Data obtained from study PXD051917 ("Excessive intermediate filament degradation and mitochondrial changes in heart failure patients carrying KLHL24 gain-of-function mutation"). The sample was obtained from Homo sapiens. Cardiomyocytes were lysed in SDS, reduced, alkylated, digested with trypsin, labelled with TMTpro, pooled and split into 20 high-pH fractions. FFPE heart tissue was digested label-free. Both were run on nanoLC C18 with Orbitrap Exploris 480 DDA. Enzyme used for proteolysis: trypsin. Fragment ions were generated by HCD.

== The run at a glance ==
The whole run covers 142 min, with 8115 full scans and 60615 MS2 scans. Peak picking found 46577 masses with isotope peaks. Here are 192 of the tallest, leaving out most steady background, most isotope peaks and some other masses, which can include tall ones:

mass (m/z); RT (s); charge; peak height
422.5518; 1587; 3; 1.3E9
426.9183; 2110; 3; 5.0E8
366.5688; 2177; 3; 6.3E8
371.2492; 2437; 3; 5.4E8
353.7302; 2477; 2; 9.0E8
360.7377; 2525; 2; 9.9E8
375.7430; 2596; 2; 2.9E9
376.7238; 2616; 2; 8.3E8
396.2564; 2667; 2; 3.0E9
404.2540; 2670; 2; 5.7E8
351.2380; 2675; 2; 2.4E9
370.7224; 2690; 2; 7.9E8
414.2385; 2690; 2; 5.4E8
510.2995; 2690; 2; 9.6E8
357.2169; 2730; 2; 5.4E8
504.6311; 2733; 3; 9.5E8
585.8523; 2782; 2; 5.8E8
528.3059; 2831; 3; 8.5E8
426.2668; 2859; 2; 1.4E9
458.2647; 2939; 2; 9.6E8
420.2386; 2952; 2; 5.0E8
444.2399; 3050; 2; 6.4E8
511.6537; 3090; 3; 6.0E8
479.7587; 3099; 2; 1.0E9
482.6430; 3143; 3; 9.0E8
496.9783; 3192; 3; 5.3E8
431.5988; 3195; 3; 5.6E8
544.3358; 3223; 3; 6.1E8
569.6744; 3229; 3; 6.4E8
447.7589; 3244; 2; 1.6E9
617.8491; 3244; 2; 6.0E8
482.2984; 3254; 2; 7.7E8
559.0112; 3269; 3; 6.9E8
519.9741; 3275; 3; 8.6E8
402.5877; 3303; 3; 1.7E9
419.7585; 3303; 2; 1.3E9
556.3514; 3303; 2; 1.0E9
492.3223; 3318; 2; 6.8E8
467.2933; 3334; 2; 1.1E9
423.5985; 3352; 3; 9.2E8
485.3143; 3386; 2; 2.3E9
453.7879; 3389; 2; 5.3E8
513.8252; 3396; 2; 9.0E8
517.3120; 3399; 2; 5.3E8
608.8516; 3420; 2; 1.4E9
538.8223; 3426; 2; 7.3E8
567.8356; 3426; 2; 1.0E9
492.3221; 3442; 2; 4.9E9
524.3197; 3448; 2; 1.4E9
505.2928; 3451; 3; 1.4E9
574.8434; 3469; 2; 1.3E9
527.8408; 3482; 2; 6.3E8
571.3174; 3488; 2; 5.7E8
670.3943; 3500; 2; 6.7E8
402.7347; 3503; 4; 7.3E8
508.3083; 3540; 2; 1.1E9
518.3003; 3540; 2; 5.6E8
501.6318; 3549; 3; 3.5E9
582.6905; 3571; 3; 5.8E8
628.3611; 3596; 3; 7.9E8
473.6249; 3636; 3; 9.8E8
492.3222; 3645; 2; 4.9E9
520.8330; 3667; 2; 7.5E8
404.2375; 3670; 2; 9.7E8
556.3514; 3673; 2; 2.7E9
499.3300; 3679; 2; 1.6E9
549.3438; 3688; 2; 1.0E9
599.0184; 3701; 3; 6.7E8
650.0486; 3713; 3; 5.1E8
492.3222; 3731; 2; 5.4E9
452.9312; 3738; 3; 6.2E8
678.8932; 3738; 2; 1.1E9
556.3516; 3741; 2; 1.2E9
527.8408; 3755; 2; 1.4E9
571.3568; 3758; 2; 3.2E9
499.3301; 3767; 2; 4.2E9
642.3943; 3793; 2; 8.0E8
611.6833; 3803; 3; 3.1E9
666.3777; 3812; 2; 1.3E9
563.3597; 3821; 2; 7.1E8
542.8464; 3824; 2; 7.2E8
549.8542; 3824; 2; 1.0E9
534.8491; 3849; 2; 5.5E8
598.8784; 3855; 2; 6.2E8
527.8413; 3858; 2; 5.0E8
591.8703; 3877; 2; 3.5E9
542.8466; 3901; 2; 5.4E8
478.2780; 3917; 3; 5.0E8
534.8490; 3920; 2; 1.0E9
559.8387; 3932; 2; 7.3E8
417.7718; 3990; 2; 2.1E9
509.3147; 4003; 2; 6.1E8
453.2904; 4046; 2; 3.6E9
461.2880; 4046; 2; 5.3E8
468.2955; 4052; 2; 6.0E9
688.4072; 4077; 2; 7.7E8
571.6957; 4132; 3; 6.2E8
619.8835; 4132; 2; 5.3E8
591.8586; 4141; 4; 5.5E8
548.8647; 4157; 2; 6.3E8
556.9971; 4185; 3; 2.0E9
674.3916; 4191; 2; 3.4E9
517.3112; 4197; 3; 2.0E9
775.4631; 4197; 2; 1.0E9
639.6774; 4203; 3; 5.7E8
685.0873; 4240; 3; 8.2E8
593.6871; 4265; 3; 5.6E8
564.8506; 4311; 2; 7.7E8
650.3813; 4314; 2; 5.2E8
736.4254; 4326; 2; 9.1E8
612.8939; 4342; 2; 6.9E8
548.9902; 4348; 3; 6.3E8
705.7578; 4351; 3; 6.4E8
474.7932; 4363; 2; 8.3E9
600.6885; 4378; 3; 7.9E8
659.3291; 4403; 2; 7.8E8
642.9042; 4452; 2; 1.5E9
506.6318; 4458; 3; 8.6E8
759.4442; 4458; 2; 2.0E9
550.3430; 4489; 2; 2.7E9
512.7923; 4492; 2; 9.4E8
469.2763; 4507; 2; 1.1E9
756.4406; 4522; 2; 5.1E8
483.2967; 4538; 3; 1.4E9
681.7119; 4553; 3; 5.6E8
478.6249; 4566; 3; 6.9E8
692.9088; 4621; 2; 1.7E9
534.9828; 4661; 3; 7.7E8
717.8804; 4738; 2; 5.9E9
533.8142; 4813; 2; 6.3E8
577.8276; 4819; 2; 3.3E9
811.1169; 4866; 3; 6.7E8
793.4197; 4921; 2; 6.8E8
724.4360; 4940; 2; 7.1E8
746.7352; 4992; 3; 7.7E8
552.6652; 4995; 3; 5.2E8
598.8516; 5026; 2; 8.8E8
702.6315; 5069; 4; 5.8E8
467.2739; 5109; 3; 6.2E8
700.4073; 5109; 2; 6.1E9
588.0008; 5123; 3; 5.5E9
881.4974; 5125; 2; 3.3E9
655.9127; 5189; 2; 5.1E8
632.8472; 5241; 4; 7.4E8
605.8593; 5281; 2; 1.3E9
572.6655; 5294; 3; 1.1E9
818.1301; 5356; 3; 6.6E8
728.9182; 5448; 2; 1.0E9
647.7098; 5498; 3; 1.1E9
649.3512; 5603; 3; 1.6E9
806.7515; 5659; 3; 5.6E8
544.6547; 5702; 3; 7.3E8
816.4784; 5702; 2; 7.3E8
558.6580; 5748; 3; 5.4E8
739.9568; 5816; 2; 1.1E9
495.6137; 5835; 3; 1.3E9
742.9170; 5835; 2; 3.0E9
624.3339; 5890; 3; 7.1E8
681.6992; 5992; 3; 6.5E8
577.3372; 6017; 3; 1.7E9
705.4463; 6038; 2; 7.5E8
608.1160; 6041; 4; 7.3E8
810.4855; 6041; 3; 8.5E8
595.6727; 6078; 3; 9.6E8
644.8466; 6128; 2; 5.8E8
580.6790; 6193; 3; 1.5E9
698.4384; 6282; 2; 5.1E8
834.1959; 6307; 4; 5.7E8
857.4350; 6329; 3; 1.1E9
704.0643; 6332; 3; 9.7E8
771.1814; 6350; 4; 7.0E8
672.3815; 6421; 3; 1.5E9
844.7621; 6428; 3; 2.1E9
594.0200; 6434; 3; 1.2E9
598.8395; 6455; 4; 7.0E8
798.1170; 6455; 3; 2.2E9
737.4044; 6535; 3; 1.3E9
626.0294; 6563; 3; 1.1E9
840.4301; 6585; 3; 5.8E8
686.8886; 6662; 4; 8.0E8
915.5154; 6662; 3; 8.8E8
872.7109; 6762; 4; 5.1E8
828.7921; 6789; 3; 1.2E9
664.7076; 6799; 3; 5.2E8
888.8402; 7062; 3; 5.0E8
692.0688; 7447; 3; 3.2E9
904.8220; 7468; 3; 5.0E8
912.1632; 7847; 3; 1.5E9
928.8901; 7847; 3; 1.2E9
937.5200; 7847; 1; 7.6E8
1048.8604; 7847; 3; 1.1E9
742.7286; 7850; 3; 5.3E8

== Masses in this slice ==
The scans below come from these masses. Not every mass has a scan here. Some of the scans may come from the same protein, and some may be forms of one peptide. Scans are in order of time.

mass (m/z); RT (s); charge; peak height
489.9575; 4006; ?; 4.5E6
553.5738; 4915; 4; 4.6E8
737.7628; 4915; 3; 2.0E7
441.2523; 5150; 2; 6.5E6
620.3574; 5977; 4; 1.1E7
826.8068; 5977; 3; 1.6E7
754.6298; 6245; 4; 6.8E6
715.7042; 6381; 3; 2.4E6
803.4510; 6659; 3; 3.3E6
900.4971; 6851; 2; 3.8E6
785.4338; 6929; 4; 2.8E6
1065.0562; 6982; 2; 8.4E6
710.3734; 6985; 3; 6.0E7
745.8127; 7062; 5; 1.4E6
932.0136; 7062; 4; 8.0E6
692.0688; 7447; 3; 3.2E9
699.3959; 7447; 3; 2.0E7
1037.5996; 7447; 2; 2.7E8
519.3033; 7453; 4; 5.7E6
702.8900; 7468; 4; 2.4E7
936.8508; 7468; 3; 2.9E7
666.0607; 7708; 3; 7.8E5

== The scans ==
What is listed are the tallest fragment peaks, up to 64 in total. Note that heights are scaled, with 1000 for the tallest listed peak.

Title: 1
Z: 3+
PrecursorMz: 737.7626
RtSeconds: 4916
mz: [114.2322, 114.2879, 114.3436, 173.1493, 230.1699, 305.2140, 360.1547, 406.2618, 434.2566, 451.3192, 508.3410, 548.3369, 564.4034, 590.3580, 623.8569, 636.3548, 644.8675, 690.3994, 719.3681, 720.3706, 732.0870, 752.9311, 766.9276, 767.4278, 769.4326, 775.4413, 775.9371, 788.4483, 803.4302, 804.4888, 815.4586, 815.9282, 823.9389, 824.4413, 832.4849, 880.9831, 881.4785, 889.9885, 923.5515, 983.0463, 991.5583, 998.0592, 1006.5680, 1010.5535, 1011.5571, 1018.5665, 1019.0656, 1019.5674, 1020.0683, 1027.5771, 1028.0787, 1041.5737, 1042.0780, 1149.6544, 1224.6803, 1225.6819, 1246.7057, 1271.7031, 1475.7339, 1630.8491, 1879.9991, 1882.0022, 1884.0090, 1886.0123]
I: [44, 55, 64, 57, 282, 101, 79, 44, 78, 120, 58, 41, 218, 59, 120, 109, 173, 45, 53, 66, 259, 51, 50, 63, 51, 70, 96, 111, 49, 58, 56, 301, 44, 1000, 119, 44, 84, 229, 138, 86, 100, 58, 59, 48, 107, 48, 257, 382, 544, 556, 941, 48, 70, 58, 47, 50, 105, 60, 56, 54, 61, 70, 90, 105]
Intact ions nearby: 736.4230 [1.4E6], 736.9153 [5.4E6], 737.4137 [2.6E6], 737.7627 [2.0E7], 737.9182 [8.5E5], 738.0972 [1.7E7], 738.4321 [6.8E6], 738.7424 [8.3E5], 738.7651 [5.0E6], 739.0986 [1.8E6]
Shortlist:
#1 (tmtpro)-ERLEAQTRPFDLK(tmtpro) - high
Assignments: 451.3192: y1, 564.4034: y2, 923.5515: y5, 690.3994: y9++, 434.2566: b1, 590.3580: b2, 832.4849: b4, 644.8675: b8++, 766.9276: b10++, 824.4413: b11++, 880.9831: b12++, 815.4586: b4-NH3, 1271.7031: b8-NH3, 636.3548: b8-NH3++, 1630.8491: b11-NH3, 815.9282: b11-NH3++, 406.2618: a1, 804.4888: a4, 732.0870: precursor-NH3+++, 360.1547: int. PFD, 305.2140: cleaved tag, 767.4278: b10++ iso1, 881.4785: b12++ iso1

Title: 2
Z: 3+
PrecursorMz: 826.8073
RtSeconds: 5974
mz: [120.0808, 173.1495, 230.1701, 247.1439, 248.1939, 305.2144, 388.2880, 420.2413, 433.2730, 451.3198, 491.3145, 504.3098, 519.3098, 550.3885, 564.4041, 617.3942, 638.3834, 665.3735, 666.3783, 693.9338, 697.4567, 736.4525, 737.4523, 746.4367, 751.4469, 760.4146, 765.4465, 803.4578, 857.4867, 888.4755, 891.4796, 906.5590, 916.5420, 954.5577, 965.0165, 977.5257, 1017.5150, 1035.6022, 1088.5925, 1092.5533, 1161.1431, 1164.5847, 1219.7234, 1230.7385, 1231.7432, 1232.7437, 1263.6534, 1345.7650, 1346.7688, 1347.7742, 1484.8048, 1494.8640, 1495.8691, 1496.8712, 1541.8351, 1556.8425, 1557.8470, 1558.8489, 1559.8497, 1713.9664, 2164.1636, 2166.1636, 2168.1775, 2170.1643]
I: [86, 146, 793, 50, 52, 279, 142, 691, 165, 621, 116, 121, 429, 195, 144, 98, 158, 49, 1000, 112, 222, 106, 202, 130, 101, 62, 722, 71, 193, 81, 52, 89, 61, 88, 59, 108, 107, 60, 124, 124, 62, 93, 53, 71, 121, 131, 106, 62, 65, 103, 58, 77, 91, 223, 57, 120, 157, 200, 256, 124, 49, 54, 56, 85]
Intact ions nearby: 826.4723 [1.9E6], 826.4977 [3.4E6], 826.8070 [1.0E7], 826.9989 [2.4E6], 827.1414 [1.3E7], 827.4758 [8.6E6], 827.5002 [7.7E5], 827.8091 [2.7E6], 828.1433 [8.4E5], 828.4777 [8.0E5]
Shortlist:
#1 (tmtpro)-DVFVPDDK(tmtpro)QEFVK(tmtpro) - high
Assignments: 451.3198: y1, 550.3885: y2, 697.4567: y3, 954.5577: y5, 693.9338: y6++, 751.4469: y7++, 1713.9664: y9, 857.4867: y9++, 420.2413: b1, 519.3098: b2, 666.3783: b3, 765.4465: b4, 977.5257: b6, 1092.5533: b7, 891.4796: b10++, 965.0165: b11++, 491.3145: a2, 638.3834: a3, 737.4523: a4, 247.1439: int. VF, 760.4146: int. PDDK(tmtpro), 888.4755: int. PDDK(tmtpro)Q, 1017.5150: int. PDDK(tmtpro)QE, 120.0808: immonium F, 305.2144: cleaved tag
Probably co-isolated: (tmtpro)-QALEGLGDLK(tmtpro) (2+), giving 504.3098: b2, 564.4041: y2, 617.3942: b3, 736.4525: y4, 746.4367: b4, 803.4578: b5, 906.5590: y6, 916.5420: b6, 1035.6022: y7, 1088.5925: b8, 1219.7234: y9

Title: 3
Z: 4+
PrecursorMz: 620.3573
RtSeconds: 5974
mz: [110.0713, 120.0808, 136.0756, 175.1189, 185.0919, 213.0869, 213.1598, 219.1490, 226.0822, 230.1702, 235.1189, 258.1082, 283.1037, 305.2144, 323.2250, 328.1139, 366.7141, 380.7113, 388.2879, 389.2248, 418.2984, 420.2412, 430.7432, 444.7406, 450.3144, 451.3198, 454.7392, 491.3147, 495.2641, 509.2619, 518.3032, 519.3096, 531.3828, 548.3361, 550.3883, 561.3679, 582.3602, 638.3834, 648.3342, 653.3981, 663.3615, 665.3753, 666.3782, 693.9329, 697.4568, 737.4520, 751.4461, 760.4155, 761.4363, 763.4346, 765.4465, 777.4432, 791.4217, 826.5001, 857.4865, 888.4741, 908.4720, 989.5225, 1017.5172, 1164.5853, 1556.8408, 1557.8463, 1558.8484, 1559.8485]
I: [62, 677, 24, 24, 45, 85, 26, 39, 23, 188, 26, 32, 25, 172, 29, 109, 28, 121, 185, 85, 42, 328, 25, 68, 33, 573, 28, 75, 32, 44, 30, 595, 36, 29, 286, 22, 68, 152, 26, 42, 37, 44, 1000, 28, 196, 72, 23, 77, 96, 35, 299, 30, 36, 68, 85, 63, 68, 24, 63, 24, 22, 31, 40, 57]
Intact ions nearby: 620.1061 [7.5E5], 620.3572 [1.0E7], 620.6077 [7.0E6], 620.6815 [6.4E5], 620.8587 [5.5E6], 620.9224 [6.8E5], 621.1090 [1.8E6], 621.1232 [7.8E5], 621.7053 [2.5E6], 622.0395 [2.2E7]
Same neutral mass as scan 2, at another charge and at about the same time. Shared peaks include scan 2's b3, b4, y1, y2, y3, y6++, y7++ and y9++.
Shortlist:
#1 (tmtpro)-DVFVPDDK(tmtpro)QEFVK(tmtpro) - high
Assignments: 451.3198: y1, 550.3883: y2, 697.4568: y3, 826.5001: y4, 693.9329: y6++, 751.4461: y7++, 857.4865: y9++, 420.2412: b1, 519.3096: b2, 666.3782: b3, 765.4465: b4, 491.3147: a2, 638.3834: a3, 737.4520: a4, 185.0919: int. PD-CO, 213.0869: int. PD, 258.1082: int. QE, 328.1139: int. PDD, 548.3361: int. DK(tmtpro), 561.3679: int. K(tmtpro)Q, 663.3615: int. DDK(tmtpro), 760.4155: int. PDDK(tmtpro), 791.4217: int. DDK(tmtpro)Q, 888.4741: int. PDDK(tmtpro)Q, 1017.5172: int. PDDK(tmtpro)QE, 120.0808: immonium F, 305.2144: cleaved tag

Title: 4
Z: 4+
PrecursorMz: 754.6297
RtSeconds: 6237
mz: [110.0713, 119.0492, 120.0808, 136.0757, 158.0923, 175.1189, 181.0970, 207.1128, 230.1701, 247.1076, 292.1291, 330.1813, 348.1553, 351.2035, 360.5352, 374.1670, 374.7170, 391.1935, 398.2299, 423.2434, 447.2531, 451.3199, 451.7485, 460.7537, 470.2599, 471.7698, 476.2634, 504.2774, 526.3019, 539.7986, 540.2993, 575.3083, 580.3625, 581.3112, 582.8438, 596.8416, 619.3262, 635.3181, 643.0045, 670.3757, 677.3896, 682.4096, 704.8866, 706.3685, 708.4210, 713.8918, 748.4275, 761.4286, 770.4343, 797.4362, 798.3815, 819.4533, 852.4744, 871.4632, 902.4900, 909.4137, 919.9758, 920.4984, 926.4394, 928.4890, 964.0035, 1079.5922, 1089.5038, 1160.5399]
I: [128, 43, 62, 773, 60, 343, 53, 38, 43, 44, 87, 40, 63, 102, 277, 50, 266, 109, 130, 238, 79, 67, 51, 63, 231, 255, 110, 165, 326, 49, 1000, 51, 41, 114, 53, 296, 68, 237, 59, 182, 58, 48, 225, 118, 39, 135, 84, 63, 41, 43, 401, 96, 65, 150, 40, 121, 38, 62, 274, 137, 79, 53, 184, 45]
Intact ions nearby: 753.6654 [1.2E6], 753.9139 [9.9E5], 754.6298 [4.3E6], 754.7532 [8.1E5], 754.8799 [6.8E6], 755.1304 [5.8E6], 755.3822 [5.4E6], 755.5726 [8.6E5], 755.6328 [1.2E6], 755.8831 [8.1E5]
Shortlist:
#1 (tmtpro)-RSEAPPHIFSISDNAYQYMLTDR - high
Assignments: 175.1189: y1, 391.1935: y3, 504.2774: y4, 635.3181: y5, 798.3815: y6, 926.4394: y7, 1089.5038: y8, 1160.5399: y9, 677.3896: b3, 748.4275: b4, 374.7170: b4++, 423.2434: b5++, 471.7698: b6++, 1079.5922: b7, 540.2993: b7++, 360.5352: b7+++, 596.8416: b8++, 398.2299: b8+++, 670.3757: b9++, 447.2531: b9+++, 713.8918: b10++, 476.2634: b10+++, 770.4343: b11++, 871.4632: b13++, 581.3112: b13+++, 928.4890: b14++, 619.3262: b14+++, 964.0035: b15++, 643.0045: b15+++, 158.0923: y1-NH3, 374.1670: y3-NH3, 909.4137: y7-NH3, 704.8866: b10-H2O++, 761.4286: b11-H2O++, 919.9758: b14-NH3++, 292.1291: int. YQ, 110.0713: immonium H, 120.0808: immonium F, 136.0757: immonium Y

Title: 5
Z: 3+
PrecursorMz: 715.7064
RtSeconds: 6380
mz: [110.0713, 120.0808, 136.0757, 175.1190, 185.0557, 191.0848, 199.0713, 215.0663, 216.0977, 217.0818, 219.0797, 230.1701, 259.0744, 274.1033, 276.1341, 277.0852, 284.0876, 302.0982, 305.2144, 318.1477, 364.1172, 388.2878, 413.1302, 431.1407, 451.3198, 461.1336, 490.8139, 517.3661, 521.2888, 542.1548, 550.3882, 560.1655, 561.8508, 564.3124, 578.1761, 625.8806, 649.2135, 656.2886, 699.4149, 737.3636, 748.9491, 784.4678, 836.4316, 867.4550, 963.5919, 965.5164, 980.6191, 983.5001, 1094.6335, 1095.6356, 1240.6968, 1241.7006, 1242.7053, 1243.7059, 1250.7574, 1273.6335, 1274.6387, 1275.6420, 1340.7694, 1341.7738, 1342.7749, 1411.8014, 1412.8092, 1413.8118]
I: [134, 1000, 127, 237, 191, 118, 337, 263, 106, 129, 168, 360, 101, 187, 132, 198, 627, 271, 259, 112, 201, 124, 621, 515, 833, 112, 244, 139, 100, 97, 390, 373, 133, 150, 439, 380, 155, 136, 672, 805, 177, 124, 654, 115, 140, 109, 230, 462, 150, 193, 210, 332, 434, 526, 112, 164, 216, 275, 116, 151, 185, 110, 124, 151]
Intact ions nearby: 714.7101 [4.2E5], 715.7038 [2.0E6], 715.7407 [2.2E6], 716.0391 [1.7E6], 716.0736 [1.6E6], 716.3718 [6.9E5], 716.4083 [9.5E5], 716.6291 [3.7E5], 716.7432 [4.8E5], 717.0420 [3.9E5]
Shortlist:
#1 (ac)-GDSEM(ox)AVFGAAAPYLRK(tmtpro) - high
Assignments: 451.3198: y1, 980.6191: y5, 490.8139: y5++, 561.8508: y7++, 1250.7574: y9, 625.8806: y9++, 699.4149: y10++, 748.9491: y11++, 784.4678: y12++, 215.0663: b2, 302.0982: b3, 431.1407: b4, 578.1761: b5, 649.2135: b6, 963.5919: y5-NH3, 284.0876: b3-H2O, 413.1302: b4-H2O, 560.1655: b5-H2O, 274.1033: a3, 191.0848: int. M(ox)A-CO, 199.0713: int. SE-H2O, 217.0818: int. SE, 219.0797: int. M(ox)A, 259.0744: int. EM(ox)-H2O, 276.1341: int. FGA, 277.0852: int. EM(ox), 318.1477: int. M(ox)AV, 364.1172: int. SEM(ox), 120.0808: immonium F, 136.0757: immonium Y, 305.2144: cleaved tag

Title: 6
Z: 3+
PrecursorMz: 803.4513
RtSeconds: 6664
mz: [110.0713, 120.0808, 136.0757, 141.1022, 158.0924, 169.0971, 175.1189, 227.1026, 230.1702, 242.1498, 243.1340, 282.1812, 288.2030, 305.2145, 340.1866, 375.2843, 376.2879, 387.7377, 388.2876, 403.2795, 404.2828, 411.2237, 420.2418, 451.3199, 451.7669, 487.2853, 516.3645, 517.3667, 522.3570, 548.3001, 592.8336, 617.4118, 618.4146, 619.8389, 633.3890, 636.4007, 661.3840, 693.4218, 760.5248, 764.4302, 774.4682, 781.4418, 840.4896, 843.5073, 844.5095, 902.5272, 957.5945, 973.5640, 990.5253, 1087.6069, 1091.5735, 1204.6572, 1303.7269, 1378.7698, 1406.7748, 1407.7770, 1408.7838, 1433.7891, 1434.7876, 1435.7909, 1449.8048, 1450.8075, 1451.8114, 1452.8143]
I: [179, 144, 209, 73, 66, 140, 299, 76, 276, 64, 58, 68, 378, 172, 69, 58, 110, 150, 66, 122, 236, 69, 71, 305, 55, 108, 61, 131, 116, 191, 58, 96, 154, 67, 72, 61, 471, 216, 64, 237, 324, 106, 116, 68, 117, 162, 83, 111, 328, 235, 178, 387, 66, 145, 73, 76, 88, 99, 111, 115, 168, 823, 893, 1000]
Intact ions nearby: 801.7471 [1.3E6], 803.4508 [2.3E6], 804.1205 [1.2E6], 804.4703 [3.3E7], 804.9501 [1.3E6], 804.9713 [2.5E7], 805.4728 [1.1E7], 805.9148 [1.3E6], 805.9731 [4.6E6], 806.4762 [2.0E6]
Shortlist:
#1 (tmtpro)-DQIIQANPALEAFGNAK(tmtpro) - high
Assignments: 451.3199: y1, 522.3570: y2, 636.4007: y3, 693.4218: y4, 840.4896: y5, 1435.7909: y11, 420.2418: b1, 548.3001: b2, 661.3840: b3, 774.4682: b4, 902.5272: b5, 973.5640: b6, 1087.6069: b7, 1303.7269: y10-H2O, 633.3890: a3, 282.1812: int. PAL, 411.2237: int. PALE, 120.0808: immonium F, 305.2145: cleaved tag

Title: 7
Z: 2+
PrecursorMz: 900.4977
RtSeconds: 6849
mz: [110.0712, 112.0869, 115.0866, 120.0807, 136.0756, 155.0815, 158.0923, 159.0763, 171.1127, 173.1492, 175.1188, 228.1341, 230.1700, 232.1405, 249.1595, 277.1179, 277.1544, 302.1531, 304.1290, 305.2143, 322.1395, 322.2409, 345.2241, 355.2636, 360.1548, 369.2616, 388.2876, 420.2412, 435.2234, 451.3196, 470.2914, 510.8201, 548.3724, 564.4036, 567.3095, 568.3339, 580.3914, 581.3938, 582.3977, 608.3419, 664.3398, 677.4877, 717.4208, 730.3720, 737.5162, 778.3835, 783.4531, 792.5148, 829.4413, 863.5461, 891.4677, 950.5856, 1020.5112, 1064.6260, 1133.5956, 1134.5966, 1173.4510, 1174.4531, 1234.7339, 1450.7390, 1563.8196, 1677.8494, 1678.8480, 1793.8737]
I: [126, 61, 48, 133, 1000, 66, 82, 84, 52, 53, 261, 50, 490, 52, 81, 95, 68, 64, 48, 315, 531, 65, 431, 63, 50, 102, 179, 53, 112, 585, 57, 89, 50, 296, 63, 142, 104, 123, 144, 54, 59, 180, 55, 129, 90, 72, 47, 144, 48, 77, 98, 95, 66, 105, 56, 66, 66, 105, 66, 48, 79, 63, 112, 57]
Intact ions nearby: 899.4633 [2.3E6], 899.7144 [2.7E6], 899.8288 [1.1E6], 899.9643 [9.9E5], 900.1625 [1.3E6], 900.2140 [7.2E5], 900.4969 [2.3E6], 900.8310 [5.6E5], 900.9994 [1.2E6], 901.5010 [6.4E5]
Shortlist:
#1 SAYLMGLNSADLLK(tmtpro) - high
Assignments: 451.3196: y1, 564.4036: y2, 677.4877: y3, 792.5148: y4, 863.5461: y5, 950.5856: y6, 1064.6260: y7, 1234.7339: y9, 159.0763: b2, 322.1395: b3, 435.2234: b4, 304.1290: b3-H2O, 302.1531: int. LMG, 136.0756: immonium Y, 305.2143: cleaved tag

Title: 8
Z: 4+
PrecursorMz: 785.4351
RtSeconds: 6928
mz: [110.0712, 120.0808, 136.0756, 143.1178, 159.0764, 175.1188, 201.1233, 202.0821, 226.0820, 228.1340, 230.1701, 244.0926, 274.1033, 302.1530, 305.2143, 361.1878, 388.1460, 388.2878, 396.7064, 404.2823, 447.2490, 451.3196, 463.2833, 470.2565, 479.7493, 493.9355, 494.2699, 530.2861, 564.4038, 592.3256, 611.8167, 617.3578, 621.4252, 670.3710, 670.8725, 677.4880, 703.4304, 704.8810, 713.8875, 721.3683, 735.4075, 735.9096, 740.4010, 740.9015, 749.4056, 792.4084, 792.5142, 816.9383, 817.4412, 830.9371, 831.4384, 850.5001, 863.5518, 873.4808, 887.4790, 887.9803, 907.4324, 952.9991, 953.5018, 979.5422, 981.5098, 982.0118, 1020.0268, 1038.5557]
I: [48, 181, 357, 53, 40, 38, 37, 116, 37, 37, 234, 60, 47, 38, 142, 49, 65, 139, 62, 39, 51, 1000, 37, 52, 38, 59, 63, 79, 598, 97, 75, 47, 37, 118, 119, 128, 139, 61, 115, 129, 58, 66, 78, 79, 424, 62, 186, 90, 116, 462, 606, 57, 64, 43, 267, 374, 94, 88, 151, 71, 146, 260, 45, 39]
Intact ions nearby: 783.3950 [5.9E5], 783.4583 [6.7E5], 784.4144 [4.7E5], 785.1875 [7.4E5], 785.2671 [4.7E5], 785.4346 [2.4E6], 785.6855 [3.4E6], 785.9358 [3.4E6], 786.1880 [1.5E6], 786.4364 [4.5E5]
Relative to scan 7, the neutral mass is about 1338.73 Da heavier. The peaks in common include scan 7's y1, y2, y3, y4 and y5.
Shortlist:
#1 (tmtpro)-GTEEADK(tmtpro)SAYLMGLNSADLLK(tmtpro) - high
Assignments: 451.3196: y1, 564.4038: y2, 677.4880: y3, 792.5142: y4, 863.5518: y5, 463.2833: b2, 592.3256: b3, 721.3683: b4, 792.4084: b5, 907.4324: b6, 670.3710: b7++, 713.8875: b8++, 749.4056: b9++, 830.9371: b10++, 887.4790: b11++, 952.9991: b12++, 981.5098: b13++, 704.8810: b8-H2O++, 740.4010: b9-H2O++, 159.0764: int. SA, 202.0821: int. NS, 228.1340: int. LN, 274.1033: int. SAD, 302.1530: int. LMG, 388.1460: int. NSAD, 136.0756: immonium Y, 305.2143: cleaved tag, 670.8725: b7++ iso1, 740.9015: b9-H2O++ iso1, 831.4384: b10++ iso1, 887.9803: b11++ iso1, 953.5018: b12++ iso1, 982.0118: b13++ iso1

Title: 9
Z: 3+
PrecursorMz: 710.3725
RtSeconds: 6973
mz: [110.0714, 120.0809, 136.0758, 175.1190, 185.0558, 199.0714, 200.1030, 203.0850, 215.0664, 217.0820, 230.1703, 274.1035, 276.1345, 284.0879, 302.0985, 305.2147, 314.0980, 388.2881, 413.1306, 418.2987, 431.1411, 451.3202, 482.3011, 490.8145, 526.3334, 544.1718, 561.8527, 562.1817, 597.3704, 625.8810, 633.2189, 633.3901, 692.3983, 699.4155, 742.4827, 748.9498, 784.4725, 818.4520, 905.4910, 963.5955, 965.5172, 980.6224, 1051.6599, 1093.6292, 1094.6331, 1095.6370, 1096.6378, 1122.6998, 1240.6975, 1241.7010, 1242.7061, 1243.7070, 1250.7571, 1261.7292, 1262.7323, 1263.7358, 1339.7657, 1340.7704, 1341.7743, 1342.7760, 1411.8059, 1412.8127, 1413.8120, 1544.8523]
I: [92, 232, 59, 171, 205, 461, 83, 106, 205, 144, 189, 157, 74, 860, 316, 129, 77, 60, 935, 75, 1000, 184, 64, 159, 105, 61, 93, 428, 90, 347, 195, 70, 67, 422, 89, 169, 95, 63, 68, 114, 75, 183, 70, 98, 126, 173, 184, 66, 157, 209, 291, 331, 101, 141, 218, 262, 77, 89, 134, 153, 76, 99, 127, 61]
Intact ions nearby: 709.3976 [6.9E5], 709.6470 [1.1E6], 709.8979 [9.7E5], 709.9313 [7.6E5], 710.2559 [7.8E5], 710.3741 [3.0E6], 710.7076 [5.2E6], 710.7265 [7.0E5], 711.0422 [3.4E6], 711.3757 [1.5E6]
Relative to scan 5, the neutral mass is about 16.00 Da lighter. Shared peaks include scan 5's y5, y5++, y7++, y9, y9++, y10++, y11++ and y12++. Moved by the same mass: scan 5's b5 to 562.1817, b6 to 633.2189.
Shortlist:
#1 (ac)-GDSEMAVFGAAAPYLRK(tmtpro) - high
Assignments: 451.3202: y1, 980.6224: y5, 490.8145: y5++, 1051.6599: y6, 526.3334: y6++, 1122.6998: y7, 561.8527: y7++, 597.3704: y8++, 1250.7571: y9, 625.8810: y9++, 699.4155: y10++, 748.9498: y11++, 784.4725: y12++, 215.0664: b2, 302.0985: b3, 431.1411: b4, 562.1817: b5, 633.2189: b6, 963.5955: y5-NH3, 482.3011: y5-NH3++, 284.0879: b3-H2O, 413.1306: b4-H2O, 544.1718: b5-H2O, 274.1035: a3, 199.0714: int. SE-H2O, 200.1030: int. GAA, 203.0850: int. MA, 217.0820: int. SE, 276.1345: int. FGA, 120.0809: immonium F, 136.0758: immonium Y, 305.2147: cleaved tag

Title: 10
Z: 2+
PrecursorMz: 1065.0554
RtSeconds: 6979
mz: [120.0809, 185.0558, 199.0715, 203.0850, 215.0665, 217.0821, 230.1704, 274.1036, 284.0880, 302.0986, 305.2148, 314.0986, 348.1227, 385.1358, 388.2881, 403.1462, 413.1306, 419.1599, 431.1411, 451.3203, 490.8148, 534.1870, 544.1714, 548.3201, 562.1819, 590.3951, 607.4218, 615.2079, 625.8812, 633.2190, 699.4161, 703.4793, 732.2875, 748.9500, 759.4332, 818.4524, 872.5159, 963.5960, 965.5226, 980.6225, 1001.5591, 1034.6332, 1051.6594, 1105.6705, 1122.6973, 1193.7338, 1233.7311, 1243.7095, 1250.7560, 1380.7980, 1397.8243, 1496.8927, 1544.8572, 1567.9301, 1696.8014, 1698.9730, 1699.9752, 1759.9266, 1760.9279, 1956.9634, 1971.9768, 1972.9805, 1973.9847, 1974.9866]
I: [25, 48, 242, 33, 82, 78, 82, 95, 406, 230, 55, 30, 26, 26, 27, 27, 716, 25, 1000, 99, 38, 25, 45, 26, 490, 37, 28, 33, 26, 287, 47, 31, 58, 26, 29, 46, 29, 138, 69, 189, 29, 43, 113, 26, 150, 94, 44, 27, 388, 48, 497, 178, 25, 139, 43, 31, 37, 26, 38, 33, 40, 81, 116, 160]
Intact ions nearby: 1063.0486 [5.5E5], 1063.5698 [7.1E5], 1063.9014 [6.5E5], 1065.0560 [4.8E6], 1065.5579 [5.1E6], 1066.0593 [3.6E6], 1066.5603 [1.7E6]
The same neutral mass as scan 9, at another charge and at about the same time. Shared peaks include scan 9's y1, y5, y6, y7, y9, y9++, y10++ and y11++.
Shortlist:
#1 (ac)-GDSEMAVFGAAAPYLRK(tmtpro) - high
Assignments: 451.3203: y1, 607.4218: y2, 980.6225: y5, 1051.6594: y6, 1122.6973: y7, 1193.7338: y8, 1250.7560: y9, 625.8812: y9++, 1397.8243: y10, 699.4161: y10++, 1496.8927: y11, 748.9500: y11++, 1567.9301: y12, 1698.9730: y13, 215.0665: b2, 302.0986: b3, 431.1411: b4, 562.1819: b5, 633.2190: b6, 732.2875: b7, 590.3951: y2-NH3, 703.4793: y3-NH3, 963.5960: y5-NH3, 1034.6332: y6-NH3, 1105.6705: y7-NH3, 1233.7311: y9-NH3, 1380.7980: y10-NH3, 284.0880: b3-H2O, 413.1306: b4-H2O, 544.1714: b5-H2O, 615.2079: b6-H2O, 274.1036: a3, 403.1462: a4, 534.1870: a5, 199.0715: int. SE-H2O, 203.0850: int. MA, 217.0821: int. SE, 348.1227: int. SEM, 419.1599: int. SEMA, 120.0809: immonium F, 305.2148: cleaved tag, 1699.9752: y13 iso1

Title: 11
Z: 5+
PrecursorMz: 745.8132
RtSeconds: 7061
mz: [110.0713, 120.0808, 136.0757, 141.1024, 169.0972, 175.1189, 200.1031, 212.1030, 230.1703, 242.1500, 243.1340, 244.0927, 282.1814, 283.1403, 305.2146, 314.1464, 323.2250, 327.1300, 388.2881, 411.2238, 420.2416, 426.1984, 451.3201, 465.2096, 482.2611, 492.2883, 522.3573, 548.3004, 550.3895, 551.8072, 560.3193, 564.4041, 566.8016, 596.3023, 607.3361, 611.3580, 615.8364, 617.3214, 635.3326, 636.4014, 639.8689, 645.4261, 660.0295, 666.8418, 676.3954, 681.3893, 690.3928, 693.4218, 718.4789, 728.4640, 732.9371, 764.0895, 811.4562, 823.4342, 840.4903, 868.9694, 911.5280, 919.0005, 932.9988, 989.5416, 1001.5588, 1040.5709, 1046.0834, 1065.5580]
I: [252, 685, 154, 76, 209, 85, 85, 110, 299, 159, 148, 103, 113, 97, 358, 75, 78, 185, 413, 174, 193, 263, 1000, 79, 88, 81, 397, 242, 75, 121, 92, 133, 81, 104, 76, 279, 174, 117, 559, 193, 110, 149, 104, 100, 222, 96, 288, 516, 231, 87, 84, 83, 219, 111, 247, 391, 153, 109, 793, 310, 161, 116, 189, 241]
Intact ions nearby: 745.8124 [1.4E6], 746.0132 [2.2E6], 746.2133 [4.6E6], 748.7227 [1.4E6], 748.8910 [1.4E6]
Compared with scan 6, the neutral mass is about 1316.70 Da heavier. The peaks in common include that scan's b1, b2, y1, y2, y3, y4 and y5.
Shortlist:
#1 (tmtpro)-DQSPGK(tmtpro)GTLEDQIIQANPALEAFGNAK(tmtpro) - high
Assignments: 451.3201: y1, 522.3573: y2, 636.4014: y3, 693.4218: y4, 840.4903: y5, 911.5280: y6, 1040.5709: y7, 420.2416: b1, 548.3004: b2, 635.3326: b3, 611.3580: b6++, 639.8689: b7++, 690.3928: b8++, 811.4562: b10++, 868.9694: b11++, 932.9988: b12++, 989.5416: b13++, 1046.0834: b14++, 676.3954: y4-NH3, 617.3214: b3-H2O, 681.3893: b8-H2O++, 607.3361: a3, 141.1024: int. PA-CO, 169.0972: int. PA, 200.1031: int. QA, 212.1030: int. NP, 242.1500: int. QI, 243.1340: int. LE, 244.0927: int. DQ, 282.1814: int. PAL, 283.1403: int. ANP, 314.1464: int. QAN, 411.2238: int. PALE, 482.2611: int. PALEA, 120.0808: immonium F, 305.2146: cleaved tag

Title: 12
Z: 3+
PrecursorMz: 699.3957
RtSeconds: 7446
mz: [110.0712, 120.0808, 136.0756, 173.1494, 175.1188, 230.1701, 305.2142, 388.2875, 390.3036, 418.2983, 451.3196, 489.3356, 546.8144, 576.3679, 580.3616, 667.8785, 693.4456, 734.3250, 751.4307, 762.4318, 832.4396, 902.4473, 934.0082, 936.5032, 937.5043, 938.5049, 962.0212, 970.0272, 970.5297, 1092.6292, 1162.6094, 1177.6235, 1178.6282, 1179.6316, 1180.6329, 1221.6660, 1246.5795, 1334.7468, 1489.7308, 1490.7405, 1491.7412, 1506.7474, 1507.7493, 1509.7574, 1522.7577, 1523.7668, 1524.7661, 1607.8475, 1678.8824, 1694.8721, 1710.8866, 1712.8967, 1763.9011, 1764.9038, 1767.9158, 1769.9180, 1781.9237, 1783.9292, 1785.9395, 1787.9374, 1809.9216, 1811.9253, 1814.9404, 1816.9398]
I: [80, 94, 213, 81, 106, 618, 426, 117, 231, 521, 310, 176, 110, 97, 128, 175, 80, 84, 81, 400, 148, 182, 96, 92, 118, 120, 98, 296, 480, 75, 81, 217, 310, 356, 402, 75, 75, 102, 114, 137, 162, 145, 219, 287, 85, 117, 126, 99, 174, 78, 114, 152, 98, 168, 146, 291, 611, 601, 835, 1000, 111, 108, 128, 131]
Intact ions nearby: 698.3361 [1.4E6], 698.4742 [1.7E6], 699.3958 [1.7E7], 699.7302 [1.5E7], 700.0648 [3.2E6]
Shortlist: unassigned

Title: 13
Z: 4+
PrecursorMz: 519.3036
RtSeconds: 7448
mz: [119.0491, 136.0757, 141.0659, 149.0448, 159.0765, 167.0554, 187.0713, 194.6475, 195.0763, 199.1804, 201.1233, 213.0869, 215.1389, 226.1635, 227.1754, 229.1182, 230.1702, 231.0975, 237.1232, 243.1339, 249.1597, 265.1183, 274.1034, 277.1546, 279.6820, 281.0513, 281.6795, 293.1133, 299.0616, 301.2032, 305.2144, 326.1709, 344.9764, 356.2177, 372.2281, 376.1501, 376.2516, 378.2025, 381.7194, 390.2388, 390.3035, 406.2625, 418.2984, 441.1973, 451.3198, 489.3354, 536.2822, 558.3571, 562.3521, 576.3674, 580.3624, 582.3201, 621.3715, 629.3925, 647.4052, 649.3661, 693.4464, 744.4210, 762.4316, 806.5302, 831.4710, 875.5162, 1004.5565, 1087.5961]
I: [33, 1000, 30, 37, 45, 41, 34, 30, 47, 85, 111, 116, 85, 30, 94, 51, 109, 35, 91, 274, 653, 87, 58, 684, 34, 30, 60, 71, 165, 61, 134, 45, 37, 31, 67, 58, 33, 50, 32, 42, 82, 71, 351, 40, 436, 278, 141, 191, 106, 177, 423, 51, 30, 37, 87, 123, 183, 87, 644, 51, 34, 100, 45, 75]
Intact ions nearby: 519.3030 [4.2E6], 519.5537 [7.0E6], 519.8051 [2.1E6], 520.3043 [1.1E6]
Shortlist:
#1 (tmtpro)-LASADIETYLLEK(tmtpro) - high
Assignments: 451.3198: y1, 226.1635: y1++, 580.3624: y2, 693.4464: y3, 806.5302: y4, 418.2984: b1, 489.3354: b2, 576.3674: b3, 647.4052: b4, 762.4316: b5, 875.5162: b6, 1004.5565: b7, 562.3521: y2-H2O, 281.6795: y2-H2O++, 558.3571: b3-H2O, 629.3925: b4-H2O, 744.4210: b5-H2O, 1087.5961: b8-H2O, 390.3035: a1, 141.0659: int. AS-H2O, 159.0765: int. AS, 187.0713: int. AD, 199.1804: int. LL-CO, 201.1233: int. DI-CO, 213.0869: int. ET-H2O, 215.1389: int. IE-CO, 227.1754: int. LL, 229.1182: int. DI, 231.0975: int. ET, 237.1232: int. TY-CO, 243.1339: int. IE, 249.1597: int. YL-CO, 265.1183: int. TY, 274.1034: int. SAD, 277.1546: int. YL, 356.2177: int. LLE, 378.2025: int. TYL, 390.2388: int. YLL, 136.0757: immonium Y, 305.2144: cleaved tag

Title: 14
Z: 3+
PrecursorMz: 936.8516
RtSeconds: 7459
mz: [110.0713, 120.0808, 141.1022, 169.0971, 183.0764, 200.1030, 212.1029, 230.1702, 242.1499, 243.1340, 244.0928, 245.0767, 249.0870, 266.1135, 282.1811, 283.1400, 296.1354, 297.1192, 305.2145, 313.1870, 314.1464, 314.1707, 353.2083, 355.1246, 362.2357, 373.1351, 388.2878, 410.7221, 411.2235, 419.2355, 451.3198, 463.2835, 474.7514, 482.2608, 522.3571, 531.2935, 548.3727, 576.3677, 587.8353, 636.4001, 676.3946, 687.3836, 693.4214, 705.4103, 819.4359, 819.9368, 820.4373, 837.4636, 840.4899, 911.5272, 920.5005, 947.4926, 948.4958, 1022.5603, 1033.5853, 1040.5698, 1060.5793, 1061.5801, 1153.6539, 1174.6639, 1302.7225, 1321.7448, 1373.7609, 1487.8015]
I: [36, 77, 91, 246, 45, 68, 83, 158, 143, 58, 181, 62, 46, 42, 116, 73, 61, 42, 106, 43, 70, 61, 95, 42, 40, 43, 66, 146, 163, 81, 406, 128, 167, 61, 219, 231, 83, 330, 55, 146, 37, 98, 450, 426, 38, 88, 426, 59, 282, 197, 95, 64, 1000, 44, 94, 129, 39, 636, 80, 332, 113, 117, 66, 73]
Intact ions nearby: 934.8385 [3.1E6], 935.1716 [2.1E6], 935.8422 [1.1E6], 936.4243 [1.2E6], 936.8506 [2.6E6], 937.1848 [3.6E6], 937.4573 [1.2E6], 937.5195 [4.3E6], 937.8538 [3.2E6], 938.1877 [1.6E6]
Relative to scan 6, this peptide measures about 400.20 Da heavier. Shared peaks include scan 6's y1, y2, y3, y4 and y5. Shifted by that mass: that scan's b1 to 820.4373 (b5 here), b2 to 948.4958 (b6 here), b3 to 1061.5801 (b7 here), b4 to 1174.6639 (b8 here), b5 to 1302.7225 (b9 here).
Shortlist:
#1 (tmtpro)-GTLEDQIIQANPALEAFGNAK(tmtpro) - high
Assignments: 451.3198: y1, 522.3571: y2, 636.4001: y3, 693.4214: y4, 840.4899: y5, 911.5272: y6, 1040.5698: y7, 1153.6539: y8, 1321.7448: y10, 362.2357: b1, 463.2835: b2, 576.3677: b3, 705.4103: b4, 820.4373: b5, 948.4958: b6, 1061.5801: b7, 1174.6639: b8, 1302.7225: b9, 1373.7609: b10, 1487.8015: b11, 676.3946: y4-NH3, 1022.5603: y7-H2O, 548.3727: a3, 920.5005: a6, 1033.5853: a7, 141.1022: int. PA-CO, 169.0971: int. PA, 200.1030: int. QA, 212.1029: int. NP, 242.1499: int. QI, 243.1340: int. LE, 244.0928: int. DQ, 245.0767: int. ED, 282.1811: int. PAL, 283.1400: int. ANP, 313.1870: int. IQA, 314.1464: int. QAN, 314.1707: int. ALE, 355.1246: int. EDQ-H2O, 373.1351: int. EDQ, 411.2235: int. PALE, 482.2608: int. PALEA, 120.0808: immonium F, 305.2145: cleaved tag

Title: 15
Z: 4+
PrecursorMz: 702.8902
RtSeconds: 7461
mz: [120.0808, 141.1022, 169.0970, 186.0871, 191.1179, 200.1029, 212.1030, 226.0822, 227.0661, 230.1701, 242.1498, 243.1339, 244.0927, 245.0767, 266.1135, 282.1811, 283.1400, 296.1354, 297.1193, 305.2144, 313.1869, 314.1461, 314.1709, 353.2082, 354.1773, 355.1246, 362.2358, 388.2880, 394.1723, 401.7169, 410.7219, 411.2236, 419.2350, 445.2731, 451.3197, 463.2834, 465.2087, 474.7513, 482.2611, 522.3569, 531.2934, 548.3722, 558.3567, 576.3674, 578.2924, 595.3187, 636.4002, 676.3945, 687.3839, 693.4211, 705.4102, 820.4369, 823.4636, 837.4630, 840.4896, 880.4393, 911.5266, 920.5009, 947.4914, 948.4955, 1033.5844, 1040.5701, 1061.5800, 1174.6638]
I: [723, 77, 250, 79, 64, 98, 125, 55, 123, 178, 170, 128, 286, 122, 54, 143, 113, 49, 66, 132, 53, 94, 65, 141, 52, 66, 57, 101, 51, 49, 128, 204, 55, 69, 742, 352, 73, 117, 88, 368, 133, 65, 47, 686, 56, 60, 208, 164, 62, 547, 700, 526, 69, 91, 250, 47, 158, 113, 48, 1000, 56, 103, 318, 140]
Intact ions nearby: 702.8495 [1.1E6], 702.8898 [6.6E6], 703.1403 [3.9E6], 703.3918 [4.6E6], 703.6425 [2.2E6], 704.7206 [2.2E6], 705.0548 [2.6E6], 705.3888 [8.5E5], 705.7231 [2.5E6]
The same neutral mass as scan 14, at another charge and at about the same time. Recurring here: scan 14's b8, y1, y2, y3, y4, y5, y6 and y7.
Shortlist:
#1 (tmtpro)-GTLEDQIIQANPALEAFGNAK(tmtpro) - high
Assignments: 451.3197: y1, 522.3569: y2, 636.4002: y3, 693.4211: y4, 840.4896: y5, 911.5266: y6, 1040.5701: y7, 362.2358: b1, 463.2834: b2, 576.3674: b3, 705.4102: b4, 820.4369: b5, 948.4955: b6, 1061.5800: b7, 1174.6638: b8, 676.3945: y4-NH3, 823.4636: y5-NH3, 445.2731: b2-H2O, 558.3567: b3-H2O, 548.3722: a3, 920.5009: a6, 1033.5844: a7, 141.1022: int. PA-CO, 169.0970: int. PA, 186.0871: int. AN, 200.1029: int. QA, 212.1030: int. NP, 227.0661: int. ED-H2O, 242.1498: int. QI, 243.1339: int. LE, 244.0927: int. DQ, 245.0767: int. ED, 282.1811: int. PAL, 283.1400: int. ANP, 313.1869: int. IQA, 314.1461: int. QAN, 314.1709: int. ALE, 354.1773: int. ANPA, 411.2236: int. PALE, 482.2611: int. PALEA, 120.0808: immonium F, 305.2144: cleaved tag

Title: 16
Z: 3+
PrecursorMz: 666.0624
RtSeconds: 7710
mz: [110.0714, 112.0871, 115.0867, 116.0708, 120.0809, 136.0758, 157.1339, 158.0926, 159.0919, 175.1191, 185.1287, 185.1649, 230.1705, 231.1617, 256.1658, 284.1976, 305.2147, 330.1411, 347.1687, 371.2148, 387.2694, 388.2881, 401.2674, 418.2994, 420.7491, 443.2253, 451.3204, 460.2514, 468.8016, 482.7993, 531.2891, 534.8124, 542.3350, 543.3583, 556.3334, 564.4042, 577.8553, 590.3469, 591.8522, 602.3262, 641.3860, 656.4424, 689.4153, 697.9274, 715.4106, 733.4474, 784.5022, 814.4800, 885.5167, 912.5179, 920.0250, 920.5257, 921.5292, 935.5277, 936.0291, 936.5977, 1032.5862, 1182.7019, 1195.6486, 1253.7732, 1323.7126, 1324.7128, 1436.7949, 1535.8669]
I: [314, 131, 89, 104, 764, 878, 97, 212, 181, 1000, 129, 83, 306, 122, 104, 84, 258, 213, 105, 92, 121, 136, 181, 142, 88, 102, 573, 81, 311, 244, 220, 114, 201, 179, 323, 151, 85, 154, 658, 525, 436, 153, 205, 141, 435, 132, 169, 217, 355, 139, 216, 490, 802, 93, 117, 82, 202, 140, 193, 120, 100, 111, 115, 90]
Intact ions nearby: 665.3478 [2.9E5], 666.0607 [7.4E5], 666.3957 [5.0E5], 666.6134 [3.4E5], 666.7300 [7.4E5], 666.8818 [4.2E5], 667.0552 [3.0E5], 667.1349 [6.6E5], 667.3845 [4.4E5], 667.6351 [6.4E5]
Shortlist:
#1 (tmtpro)-RVIQYFAVIAAIGDR - high
Assignments: 175.1191: y1, 347.1687: y3, 460.2514: y4, 531.2891: y5, 602.3262: y6, 715.4106: y7, 814.4800: y8, 885.5167: y9, 1032.5862: y10, 1195.6486: y11, 1323.7126: y12, 1436.7949: y13, 1535.8669: y14, 231.1617: b1++, 401.2674: b4++, 482.7993: b5++, 556.3334: b6++, 1182.7019: b7, 591.8522: b7++, 641.3860: b8++, 697.9274: b9++, 733.4474: b10++, 158.0926: y1-NH3, 330.1411: y3-NH3, 443.2253: y4-NH3, 543.3583: b2-NH3, 656.4424: b3-NH3, 784.5022: b4-NH3, 689.4153: b9-NH3++, 157.1339: int. IA-CO, 185.1287: int. IA, 256.1658: int. IAA, 284.1976: int. AVI, 112.0871: immonium R-NH3, 120.0809: immonium F, 136.0758: immonium Y, 305.2147: cleaved tag, 1324.7128: y12 iso1

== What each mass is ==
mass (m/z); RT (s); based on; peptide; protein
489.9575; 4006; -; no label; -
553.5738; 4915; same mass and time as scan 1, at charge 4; (tmtpro)-ERLEAQTRPFDLK(tmtpro); MYH7
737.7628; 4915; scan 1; (tmtpro)-ERLEAQTRPFDLK(tmtpro); MYH7
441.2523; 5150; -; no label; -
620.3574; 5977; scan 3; (tmtpro)-DVFVPDDK(tmtpro)QEFVK(tmtpro); MYH7
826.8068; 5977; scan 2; (tmtpro)-DVFVPDDK(tmtpro)QEFVK(tmtpro); MYH7
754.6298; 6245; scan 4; (tmtpro)-RSEAPPHIFSISDNAYQYMLTDR; MYH7 (or a close relative)
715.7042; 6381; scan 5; (ac)-GDSEM(ox)AVFGAAAPYLRK(tmtpro); MYH7
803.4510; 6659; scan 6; (tmtpro)-DQIIQANPALEAFGNAK(tmtpro); MYH7 (or a close relative)
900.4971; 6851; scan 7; SAYLMGLNSADLLK(tmtpro); MYH7 (or a close relative)
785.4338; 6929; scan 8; (tmtpro)-GTEEADK(tmtpro)SAYLMGLNSADLLK(tmtpro); MYH7
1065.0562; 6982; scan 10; (ac)-GDSEMAVFGAAAPYLRK(tmtpro); MYH7
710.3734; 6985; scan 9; (ac)-GDSEMAVFGAAAPYLRK(tmtpro); MYH7
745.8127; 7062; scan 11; (tmtpro)-DQSPGK(tmtpro)GTLEDQIIQANPALEAFGNAK(tmtpro); MYH7
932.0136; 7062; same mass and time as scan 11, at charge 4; (tmtpro)-DQSPGK(tmtpro)GTLEDQIIQANPALEAFGNAK(tmtpro); MYH7
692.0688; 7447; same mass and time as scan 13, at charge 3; (tmtpro)-LASADIETYLLEK(tmtpro); MYH7 (or a close relative)
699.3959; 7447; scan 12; no label; -
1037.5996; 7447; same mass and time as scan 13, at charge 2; (tmtpro)-LASADIETYLLEK(tmtpro); MYH7 (or a close relative)
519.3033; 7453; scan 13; (tmtpro)-LASADIETYLLEK(tmtpro); MYH7 (or a close relative)
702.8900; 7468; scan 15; (tmtpro)-GTLEDQIIQANPALEAFGNAK(tmtpro); MYH7 (or a close relative)
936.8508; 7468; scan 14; (tmtpro)-GTLEDQIIQANPALEAFGNAK(tmtpro); MYH7 (or a close relative)
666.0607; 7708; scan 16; (tmtpro)-RVIQYFAVIAAIGDR; MYH7

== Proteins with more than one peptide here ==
- Scans 1, 2, 3, 4, 5, 6, 7, 8, 9, 10, 11, 13, 14, 15 and 16: 11 peptides of Myosin-7 (MYH7, P12883). These scans cover residues 2-18, 22-34, 36-48, 147-169, 190-204, 208-234, 258-270 and 377-397 of its 1935 residues. 5 of the peptides could also come from a close relative.